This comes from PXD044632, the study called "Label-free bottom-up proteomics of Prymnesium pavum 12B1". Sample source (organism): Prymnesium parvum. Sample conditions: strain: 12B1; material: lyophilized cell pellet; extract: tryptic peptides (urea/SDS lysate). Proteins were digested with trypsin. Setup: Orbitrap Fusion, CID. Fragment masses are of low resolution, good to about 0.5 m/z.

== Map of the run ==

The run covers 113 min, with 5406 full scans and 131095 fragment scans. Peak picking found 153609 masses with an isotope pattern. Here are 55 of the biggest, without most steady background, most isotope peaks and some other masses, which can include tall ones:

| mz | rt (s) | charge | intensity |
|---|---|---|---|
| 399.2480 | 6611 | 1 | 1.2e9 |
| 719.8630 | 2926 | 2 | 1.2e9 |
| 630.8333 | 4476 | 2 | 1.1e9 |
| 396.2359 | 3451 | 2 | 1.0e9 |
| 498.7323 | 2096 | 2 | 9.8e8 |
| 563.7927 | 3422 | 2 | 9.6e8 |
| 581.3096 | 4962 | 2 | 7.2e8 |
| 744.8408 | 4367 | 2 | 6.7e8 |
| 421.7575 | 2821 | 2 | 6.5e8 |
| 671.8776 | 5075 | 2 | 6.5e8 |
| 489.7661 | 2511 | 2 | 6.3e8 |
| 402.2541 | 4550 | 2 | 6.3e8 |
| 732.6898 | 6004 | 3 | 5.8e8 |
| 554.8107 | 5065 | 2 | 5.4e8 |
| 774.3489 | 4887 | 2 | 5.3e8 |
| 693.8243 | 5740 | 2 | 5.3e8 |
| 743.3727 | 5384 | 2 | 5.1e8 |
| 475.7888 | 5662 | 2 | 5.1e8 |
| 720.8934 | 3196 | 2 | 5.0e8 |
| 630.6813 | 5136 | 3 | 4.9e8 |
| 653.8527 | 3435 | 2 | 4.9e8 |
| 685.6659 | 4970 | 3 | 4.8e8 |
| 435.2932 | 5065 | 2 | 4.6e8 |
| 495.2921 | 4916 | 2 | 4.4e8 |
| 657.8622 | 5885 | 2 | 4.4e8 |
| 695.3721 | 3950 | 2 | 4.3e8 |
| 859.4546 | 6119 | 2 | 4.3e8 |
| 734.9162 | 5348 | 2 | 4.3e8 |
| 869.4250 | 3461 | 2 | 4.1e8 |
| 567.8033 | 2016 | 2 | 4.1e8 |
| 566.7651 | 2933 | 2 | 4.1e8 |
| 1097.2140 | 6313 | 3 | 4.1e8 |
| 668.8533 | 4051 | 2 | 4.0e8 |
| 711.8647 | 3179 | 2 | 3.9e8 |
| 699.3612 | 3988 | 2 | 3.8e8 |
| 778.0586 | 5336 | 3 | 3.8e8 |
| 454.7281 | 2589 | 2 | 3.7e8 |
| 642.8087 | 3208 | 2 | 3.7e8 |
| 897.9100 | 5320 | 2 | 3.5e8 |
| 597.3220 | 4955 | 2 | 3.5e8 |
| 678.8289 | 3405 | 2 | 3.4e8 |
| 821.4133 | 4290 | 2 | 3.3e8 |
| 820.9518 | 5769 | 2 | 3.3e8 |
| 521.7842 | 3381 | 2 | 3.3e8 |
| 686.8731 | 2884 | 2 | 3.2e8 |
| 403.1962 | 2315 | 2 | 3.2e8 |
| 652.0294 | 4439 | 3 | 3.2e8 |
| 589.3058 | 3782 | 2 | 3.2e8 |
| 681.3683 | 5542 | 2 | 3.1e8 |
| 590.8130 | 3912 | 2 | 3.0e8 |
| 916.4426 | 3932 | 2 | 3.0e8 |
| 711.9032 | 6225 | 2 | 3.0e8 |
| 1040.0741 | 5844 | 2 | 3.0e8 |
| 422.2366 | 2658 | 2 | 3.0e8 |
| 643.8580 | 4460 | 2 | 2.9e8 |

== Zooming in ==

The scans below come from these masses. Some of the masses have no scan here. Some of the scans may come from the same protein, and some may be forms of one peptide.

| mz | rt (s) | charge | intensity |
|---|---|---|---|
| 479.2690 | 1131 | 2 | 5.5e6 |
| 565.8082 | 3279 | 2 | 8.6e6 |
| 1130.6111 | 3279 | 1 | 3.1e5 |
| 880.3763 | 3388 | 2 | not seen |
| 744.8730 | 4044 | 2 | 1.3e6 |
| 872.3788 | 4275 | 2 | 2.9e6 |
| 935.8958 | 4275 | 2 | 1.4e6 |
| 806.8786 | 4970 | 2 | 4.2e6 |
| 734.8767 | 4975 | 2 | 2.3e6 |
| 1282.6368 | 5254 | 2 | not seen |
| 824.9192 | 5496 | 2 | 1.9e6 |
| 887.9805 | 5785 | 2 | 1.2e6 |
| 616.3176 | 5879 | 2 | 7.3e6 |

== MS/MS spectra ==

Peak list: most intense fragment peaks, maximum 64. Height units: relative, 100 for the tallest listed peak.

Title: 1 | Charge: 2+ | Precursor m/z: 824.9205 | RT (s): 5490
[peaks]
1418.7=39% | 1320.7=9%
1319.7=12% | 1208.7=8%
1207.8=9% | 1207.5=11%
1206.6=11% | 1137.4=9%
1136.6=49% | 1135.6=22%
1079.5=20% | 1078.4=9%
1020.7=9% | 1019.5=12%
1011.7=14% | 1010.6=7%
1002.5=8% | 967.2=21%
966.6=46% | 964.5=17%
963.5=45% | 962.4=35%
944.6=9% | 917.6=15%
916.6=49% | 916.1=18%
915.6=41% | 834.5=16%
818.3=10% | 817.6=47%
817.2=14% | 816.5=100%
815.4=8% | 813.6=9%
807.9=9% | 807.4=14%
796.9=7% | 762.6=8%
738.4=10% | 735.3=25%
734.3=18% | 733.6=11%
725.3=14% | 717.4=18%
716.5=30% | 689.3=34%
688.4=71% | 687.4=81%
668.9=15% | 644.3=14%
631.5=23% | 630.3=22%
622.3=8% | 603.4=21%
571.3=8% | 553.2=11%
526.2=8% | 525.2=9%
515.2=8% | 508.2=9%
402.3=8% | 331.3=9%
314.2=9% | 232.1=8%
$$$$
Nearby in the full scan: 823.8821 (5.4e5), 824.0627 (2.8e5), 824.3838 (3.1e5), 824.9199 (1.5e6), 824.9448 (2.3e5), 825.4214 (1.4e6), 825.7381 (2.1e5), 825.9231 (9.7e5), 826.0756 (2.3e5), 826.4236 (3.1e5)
Matches: {"SLLEAGYVEGPMAVGR": "99%"}
From: Ion transport domain-containing protein (AB1Y20_010086, A0AB34K3W2)
Explained peaks: y(2) 232.1, b(3) 314.2, y(3) 331.3, y(4) 402.3, y(5)-H2O 515.2, b(6)-H2O 553.2, b(6) 571.3, y(6) 630.3, y(7) 687.4, b(7)-H2O 716.5, b(7)-H2O 13C 717.4, b(7) 734.3, b(8)-H2O 815.4, y(8) 816.5, y(9) 915.6, b(9)-H2O 944.6, b(9) 962.4, b(10)-NH3 1002.5, b(10) 1019.5, y(10) 1078.4, y(11) 1135.6, y(12) 1206.6

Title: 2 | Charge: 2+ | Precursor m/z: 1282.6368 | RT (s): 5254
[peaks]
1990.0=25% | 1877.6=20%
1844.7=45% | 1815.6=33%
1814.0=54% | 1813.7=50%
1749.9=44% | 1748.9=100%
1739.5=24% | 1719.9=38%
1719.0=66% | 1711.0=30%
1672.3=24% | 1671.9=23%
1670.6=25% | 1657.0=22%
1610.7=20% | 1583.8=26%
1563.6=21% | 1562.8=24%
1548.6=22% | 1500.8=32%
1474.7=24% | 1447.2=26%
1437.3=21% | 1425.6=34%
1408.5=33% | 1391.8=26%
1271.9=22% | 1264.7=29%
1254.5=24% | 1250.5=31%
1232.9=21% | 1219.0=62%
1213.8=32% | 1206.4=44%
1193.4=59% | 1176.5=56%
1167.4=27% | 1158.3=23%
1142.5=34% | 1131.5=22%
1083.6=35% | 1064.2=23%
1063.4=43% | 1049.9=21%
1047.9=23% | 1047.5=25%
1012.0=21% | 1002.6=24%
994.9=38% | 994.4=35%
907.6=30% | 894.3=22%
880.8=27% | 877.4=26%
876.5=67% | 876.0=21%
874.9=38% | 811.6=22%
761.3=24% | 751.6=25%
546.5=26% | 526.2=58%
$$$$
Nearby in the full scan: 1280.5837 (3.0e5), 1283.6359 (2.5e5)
Matches: no reliable match

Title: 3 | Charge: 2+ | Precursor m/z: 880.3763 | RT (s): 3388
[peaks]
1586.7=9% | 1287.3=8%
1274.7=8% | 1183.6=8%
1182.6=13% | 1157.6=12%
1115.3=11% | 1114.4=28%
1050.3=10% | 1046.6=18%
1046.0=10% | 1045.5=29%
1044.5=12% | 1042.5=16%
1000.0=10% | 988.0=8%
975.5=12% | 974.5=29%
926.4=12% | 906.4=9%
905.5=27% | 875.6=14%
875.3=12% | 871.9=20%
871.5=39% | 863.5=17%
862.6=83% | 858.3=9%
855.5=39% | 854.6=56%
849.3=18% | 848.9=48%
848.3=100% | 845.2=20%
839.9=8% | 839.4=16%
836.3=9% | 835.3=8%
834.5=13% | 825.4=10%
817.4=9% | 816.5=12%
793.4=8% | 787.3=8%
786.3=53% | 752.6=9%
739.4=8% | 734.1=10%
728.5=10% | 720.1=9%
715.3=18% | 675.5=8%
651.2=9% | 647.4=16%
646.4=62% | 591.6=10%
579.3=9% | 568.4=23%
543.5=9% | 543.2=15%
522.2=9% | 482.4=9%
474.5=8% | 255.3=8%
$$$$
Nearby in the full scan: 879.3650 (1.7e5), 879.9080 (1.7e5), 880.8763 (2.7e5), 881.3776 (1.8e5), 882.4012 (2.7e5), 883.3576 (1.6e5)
Matches: {"[Acetyl]-M[Oxidation]DSGEHAVNDATGLER": "99%"}
From: Ion transport domain-containing protein (AB1Y20_010086, A0AB34K3W2)
Explained peaks: y(6) 646.4, y(6) 13C 647.4, b(6) 715.3, y(14)^2 728.5, b(7) 786.3, b(7) 13C 787.3, b(15)^2 793.4, p-H2O^2 871.5, y(8) 875.6, y(9) 974.5, y(9) 13C 975.5, y(10) 1045.5, b(10) 1114.4, b(10) 13C 1115.3, y(11) 1182.6, y(11) 13C 1183.6

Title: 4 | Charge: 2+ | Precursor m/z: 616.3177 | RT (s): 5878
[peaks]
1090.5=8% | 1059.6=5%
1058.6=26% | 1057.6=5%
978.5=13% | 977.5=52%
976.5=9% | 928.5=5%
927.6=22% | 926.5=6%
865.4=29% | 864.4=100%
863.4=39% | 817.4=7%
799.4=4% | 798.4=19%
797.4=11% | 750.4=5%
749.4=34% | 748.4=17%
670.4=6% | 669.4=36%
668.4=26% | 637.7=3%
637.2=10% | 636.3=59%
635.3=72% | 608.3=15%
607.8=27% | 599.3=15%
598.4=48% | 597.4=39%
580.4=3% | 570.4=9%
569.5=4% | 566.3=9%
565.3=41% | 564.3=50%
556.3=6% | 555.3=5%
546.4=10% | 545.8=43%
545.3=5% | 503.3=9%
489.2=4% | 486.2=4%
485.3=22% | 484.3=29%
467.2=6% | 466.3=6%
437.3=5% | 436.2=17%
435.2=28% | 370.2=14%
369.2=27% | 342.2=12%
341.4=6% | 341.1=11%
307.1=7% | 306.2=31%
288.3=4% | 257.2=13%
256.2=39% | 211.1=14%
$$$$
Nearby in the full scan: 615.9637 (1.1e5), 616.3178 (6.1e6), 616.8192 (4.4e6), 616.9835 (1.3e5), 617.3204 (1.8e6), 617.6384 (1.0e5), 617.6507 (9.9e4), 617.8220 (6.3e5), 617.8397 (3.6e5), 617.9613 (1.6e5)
Matches: {"AALLDIAEEMR": "99%"}
From: Uncharacterized protein (AB1Y20_009366, A0AB34K5G8)
Explained peaks: b(3) 256.2, y(2)-H2O 288.3, y(2) 306.2, b(4) 369.2, y(3) 435.2, b(5)-H2O 466.3, b(5) 484.3, y(9)^2 545.8, y(4) 564.3, b(6) 597.4, p-NH3^2 608.3, y(5) 635.3, b(7) 668.4, y(6) 748.4, b(8) 797.4, y(7) 863.4, b(9) 926.5, y(8) 976.5, b(10) 1057.6

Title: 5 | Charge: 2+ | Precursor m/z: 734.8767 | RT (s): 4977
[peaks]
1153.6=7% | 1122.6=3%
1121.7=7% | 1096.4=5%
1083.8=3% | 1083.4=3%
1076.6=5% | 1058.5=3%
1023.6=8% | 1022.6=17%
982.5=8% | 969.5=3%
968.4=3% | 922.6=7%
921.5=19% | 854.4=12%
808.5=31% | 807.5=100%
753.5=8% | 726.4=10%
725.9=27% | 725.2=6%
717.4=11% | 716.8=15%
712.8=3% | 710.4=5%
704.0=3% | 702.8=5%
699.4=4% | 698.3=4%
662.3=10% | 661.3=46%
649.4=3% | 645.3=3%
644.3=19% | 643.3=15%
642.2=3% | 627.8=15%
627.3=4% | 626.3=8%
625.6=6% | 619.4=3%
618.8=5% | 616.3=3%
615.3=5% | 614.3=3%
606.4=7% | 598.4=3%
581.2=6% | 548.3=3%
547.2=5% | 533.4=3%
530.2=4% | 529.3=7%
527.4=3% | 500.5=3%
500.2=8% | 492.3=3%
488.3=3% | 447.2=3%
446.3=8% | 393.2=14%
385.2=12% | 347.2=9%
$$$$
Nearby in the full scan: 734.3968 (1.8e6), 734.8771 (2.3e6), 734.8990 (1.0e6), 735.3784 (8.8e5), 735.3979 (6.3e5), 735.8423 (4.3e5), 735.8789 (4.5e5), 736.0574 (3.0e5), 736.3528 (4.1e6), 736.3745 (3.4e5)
Matches: {"LTTGNQTFNVFAR": "99%"}
From: Ion transport domain-containing protein (AB1Y20_010086, A0AB34K3W2)
Explained peaks: y(3) 393.2, y(4) 492.3, b(6)-NH3 598.4, y(5) 606.4, b(6) 615.3, y(11)^2 627.8, b(7)-H2O 698.3, p-H2O^2 725.9, y(6) 753.5, y(7) 854.4, y(8) 982.5, b(10)-H2O 1058.5, b(10) 1076.6, y(10) 1153.6

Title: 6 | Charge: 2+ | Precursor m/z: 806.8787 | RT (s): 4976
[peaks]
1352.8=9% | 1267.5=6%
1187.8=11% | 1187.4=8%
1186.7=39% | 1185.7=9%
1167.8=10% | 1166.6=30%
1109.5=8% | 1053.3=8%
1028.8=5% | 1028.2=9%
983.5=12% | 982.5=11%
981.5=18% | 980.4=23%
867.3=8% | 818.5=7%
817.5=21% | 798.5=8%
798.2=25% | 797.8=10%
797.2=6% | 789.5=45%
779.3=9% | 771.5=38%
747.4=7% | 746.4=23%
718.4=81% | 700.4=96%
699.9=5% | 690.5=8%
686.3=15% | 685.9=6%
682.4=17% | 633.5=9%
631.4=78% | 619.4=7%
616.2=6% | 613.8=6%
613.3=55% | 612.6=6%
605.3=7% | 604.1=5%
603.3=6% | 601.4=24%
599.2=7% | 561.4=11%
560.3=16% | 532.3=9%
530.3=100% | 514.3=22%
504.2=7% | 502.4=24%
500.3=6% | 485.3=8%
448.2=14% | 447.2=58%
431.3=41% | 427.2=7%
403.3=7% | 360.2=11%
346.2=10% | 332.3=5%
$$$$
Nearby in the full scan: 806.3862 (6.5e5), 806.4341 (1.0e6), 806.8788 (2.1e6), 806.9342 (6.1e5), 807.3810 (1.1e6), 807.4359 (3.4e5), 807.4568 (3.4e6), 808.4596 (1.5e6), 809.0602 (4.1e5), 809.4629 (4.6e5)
Matches: {"LFNEEYADAITNGR": "99%"}
From: Ion transport domain-containing protein (AB1Y20_010086, A0AB34K3W2)
Explained peaks: y(3) 346.2, y(4) 447.2, y(4) 13C 448.2, b(4) 504.2, y(5) 560.3, a(5) 605.3, y(6)-H2O 613.3, b(5)-NH3 616.2, y(6) 631.4, y(7) 746.4, y(7) 13C 747.4, b(6)-NH3 779.3, p-H2O^2 798.2, y(8) 817.5, y(8) 13C 818.5, b(7) 867.3, y(9) 980.4, y(9) 13C 981.5, b(9) 1053.3, y(10) 1109.5, b(10) 1166.6, b(11) 1267.5

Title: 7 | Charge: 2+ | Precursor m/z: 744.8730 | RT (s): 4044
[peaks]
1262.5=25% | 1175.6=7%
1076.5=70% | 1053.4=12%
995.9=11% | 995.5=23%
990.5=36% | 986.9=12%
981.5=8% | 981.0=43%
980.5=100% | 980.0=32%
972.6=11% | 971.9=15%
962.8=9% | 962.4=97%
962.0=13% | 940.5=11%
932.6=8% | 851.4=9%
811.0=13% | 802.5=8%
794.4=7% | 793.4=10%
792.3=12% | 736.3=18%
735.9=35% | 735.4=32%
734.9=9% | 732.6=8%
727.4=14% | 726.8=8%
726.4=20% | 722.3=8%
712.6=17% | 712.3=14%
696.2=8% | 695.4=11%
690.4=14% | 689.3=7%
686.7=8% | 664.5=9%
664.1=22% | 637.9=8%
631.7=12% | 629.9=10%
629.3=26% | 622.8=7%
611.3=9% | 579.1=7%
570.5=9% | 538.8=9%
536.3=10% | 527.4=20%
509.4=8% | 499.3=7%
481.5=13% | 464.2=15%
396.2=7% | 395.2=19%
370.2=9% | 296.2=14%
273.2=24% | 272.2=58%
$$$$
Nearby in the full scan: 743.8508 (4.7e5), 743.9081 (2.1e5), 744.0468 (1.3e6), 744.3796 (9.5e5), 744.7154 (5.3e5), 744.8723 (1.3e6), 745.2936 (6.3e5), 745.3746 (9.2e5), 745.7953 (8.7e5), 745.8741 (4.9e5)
Matches: {"LISVNPNSAEASMR": "90%"}
From: Ion transport domain-containing protein (AB1Y20_010086, A0AB34K3W2)
Explained peaks: b(3)-H2O 296.2, b(4)-H2O 395.2, y(4) 464.2, a(5) 499.3, b(5)-H2O 509.4, b(5) 527.4, y(10)^2 538.8, y(12)-H2O^2 622.8, y(12)^2 631.7, p-H2O^2 735.9, y(9) 962.4, y(10) 1076.5, y(11) 1175.6, y(12) 1262.5

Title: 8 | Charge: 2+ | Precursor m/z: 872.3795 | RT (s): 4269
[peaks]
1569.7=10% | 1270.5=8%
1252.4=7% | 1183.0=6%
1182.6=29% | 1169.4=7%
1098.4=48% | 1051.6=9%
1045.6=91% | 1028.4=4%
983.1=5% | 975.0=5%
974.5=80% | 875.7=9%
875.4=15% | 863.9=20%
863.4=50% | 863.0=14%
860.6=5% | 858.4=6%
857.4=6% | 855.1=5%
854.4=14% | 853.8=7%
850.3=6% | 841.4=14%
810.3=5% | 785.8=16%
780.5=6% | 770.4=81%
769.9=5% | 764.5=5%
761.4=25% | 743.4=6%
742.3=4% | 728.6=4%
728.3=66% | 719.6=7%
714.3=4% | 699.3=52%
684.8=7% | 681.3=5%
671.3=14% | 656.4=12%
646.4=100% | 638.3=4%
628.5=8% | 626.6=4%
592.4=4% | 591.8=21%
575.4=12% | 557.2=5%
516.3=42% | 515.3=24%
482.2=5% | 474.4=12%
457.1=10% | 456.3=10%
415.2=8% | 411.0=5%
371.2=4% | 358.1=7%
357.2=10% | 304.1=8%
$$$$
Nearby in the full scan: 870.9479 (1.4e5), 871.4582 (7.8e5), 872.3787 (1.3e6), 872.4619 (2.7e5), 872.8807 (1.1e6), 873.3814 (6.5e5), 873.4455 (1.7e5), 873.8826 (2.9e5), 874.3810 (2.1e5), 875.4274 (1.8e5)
Compared with scan 3, this peptide measures about 15.99 Da lighter. The peaks in common include that scan's y(6), y(8), y(9), y(10), y(11) and y(14)^2. Moved by the same mass: that scan's b(6) to 699.3, b(7) to 770.4, b(10) to 1098.4.
Matches: {"[Acetyl]-MDSGEHAVNDATGLER": "99%"}
From: Ion transport domain-containing protein (AB1Y20_010086, A0AB34K3W2)
Explained peaks: y(2) 304.1, b(4)-H2O 415.2, y(4)-H2O 456.3, y(4) 474.4, y(5) 575.4, y(11)^2 591.8, y(6)-H2O 628.5, y(6) 646.4, y(12)^2 656.4, a(6) 671.3, b(6)-H2O 681.3, y(13)^2 684.8, b(6) 699.3, y(14)^2 728.3, a(7) 742.3, y(7)-H2O 743.4, y(7) 761.4, b(7) 770.4, y(15)^2 or b(15)^2 785.8, a(8) 841.4, y(8)-H2O 857.4, p-H2O^2 863.4, y(8) 875.4, y(9) 974.5, y(10) 1045.6, b(10) 1098.4, b(11) 1169.4, y(11) 1182.6, b(12)-H2O 1252.4, b(12) 1270.5, b(15) 1569.7

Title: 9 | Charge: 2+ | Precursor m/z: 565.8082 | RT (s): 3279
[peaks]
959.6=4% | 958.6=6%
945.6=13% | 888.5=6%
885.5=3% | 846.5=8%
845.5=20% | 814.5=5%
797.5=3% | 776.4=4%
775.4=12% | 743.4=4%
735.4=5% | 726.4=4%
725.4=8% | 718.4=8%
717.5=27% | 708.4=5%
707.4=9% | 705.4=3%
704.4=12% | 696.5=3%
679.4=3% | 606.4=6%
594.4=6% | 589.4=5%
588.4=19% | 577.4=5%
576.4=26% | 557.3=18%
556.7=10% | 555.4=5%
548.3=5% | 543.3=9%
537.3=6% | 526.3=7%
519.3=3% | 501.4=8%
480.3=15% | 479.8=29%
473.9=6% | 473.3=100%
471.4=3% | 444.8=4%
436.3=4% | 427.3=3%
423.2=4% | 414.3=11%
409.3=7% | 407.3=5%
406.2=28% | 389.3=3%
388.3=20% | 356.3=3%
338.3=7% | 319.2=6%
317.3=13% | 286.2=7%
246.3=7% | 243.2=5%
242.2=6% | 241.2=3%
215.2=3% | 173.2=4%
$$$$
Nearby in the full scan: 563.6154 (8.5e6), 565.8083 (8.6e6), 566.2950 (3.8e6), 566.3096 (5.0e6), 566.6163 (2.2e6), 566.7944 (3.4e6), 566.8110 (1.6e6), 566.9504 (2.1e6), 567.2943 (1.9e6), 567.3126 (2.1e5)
Matches: {"TALQESLAAAR": "99%"}
From: Ion transport domain-containing protein (AB1Y20_010086, A0AB34K3W2)
Explained peaks: b(2) 173.2, y(2) 246.3, b(3) 286.2, y(3) 317.3, y(4) 388.3, y(4) 13C 389.3, b(4) 414.3, y(9)^2 479.8, y(5) 501.4, b(5)-NH3 526.3, b(5) 543.3, p-H2O^2 556.7, y(6) 588.4, y(6) 13C 589.4, y(7) 717.5, y(7) 13C 718.4, b(7)-H2O 725.4, b(7) 743.4, b(8)-NH3 797.5, b(8) 814.5, y(8) 845.5, y(8) 13C 846.5, b(9) 885.5, y(9) 958.6, y(9) 13C 959.6

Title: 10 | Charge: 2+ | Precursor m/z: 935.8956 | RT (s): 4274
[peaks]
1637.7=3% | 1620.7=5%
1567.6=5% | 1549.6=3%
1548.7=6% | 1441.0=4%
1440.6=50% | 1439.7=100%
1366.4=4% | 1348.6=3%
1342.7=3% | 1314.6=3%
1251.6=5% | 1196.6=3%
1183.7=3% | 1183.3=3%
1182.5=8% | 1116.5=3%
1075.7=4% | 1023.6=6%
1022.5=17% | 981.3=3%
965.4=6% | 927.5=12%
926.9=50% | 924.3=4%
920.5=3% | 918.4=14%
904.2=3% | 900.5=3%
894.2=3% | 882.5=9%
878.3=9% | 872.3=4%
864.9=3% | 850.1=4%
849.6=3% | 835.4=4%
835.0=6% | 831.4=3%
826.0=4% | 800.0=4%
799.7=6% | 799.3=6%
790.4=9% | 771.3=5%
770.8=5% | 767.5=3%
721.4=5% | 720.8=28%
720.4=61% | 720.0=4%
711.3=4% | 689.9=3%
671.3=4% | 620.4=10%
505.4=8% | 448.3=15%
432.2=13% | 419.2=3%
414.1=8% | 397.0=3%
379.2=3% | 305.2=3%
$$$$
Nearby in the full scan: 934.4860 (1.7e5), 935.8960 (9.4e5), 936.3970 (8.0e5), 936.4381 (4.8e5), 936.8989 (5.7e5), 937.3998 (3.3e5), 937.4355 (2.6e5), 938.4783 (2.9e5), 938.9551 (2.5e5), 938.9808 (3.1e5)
Matches: {"DSAGTPC[Carbamidomethyl]C[Carbamidomethyl]GPTFDSLASK": "99%"}
From: Ion transport domain-containing protein (AB1Y20_010086, A0AB34K3W2)
Explained peaks: y(3) 305.2, b(5)-H2O 414.1, b(5) 432.2, y(5) 505.4, y(6) 620.4, b(7)-H2O 671.3, y(13)^2 720.4, y(7) 767.5, y(15)-H2O^2 790.4, b(8)-H2O 831.4, y(16)^2 835.0, y(17)^2 or a(9) 878.3, p-H2O^2 926.9, y(10) 1022.5, y(10) 13C 1023.6, y(11) 1182.5, y(11) 13C 1183.3, b(12) 1251.6, y(12) 1342.7, b(13)-H2O 1348.6, b(13) 1366.4, y(13) 1439.7, y(13) 13C 1440.6, b(15)-H2O 1548.7, b(15)-H2O 13C 1549.6, b(16) 1637.7

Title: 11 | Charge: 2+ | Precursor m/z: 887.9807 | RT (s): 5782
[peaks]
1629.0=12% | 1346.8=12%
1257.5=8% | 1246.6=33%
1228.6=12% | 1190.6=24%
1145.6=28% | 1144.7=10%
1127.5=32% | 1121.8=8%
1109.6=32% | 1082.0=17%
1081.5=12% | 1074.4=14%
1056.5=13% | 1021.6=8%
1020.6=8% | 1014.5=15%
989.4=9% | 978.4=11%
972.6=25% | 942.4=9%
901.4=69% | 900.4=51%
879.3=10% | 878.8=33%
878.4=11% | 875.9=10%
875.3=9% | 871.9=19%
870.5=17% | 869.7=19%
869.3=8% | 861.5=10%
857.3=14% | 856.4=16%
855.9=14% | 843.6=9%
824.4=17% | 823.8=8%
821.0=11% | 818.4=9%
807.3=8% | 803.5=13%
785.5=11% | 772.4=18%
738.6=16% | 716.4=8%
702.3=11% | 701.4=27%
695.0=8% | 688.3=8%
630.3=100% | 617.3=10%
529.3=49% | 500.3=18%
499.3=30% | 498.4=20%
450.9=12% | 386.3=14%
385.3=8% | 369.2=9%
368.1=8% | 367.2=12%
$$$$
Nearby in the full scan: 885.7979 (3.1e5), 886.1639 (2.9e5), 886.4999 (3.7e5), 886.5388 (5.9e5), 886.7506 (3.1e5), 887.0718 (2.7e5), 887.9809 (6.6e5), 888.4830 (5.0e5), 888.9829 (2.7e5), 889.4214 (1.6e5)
Matches: {"TITLGVSMAEAATPTALK": "99%"}
From: Uncharacterized protein (AB1Y20_009366, A0AB34K5G8)
Explained peaks: y(5) 529.3, y(6) 630.3, y(7) 701.4, y(7) 13C 702.3, y(8) 772.4, b(8) 803.5, b(9)-H2O 856.4, p-H2O^2 878.8, y(9) 901.4, y(10) 972.6, b(11)-H2O 1056.5, b(11) 1074.4, b(12)-H2O 1127.5, b(12) 1145.6, y(12) 1190.6, b(13)-H2O 1228.6, b(13) 1246.6, y(14) 1346.8

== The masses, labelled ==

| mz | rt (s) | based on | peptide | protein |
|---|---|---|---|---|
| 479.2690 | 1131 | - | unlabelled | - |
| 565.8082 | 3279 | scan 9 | TALQESLAAAR | Ion transport domain-containing protein (A0AB34K3W2) |
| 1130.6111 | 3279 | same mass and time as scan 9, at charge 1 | TALQESLAAAR | Ion transport domain-containing protein (A0AB34K3W2) |
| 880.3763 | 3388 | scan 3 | [Acetyl]-M[Oxidation]DSGEHAVNDATGLER | Ion transport domain-containing protein (A0AB34K3W2) |
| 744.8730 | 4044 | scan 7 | LISVNPNSAEASMR | Ion transport domain-containing protein (A0AB34K3W2) |
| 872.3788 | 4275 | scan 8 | [Acetyl]-MDSGEHAVNDATGLER | Ion transport domain-containing protein (A0AB34K3W2) |
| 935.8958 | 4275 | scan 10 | DSAGTPC[Carbamidomethyl]C[Carbamidomethyl]GPTFDSLASK | Ion transport domain-containing protein (A0AB34K3W2) |
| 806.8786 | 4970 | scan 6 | LFNEEYADAITNGR | Ion transport domain-containing protein (A0AB34K3W2) |
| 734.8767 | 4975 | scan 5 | LTTGNQTFNVFAR | Ion transport domain-containing protein (A0AB34K3W2) |
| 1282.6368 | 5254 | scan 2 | unlabelled | - |
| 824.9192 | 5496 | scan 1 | SLLEAGYVEGPMAVGR | Ion transport domain-containing protein (A0AB34K3W2) |
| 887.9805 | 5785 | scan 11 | TITLGVSMAEAATPTALK | Uncharacterized protein (A0AB34K5G8) |
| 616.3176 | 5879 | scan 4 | AALLDIAEEMR | Uncharacterized protein (A0AB34K5G8) |

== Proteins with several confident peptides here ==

- Scans 1, 3, 5, 6, 7, 8, 9 and 10: 7 peptides of Ion transport domain-containing protein (AB1Y20_010086, A0AB34K3W2). These scans cover residues 1-16, 39-67, 223-240, 322-335 and 367-391 of its 1115 residues.
- Scans 4 and 11: 2 peptides of Uncharacterized protein (AB1Y20_009366, A0AB34K5G8). These scans cover residues 114-124 and 197-214 of its 341 residues.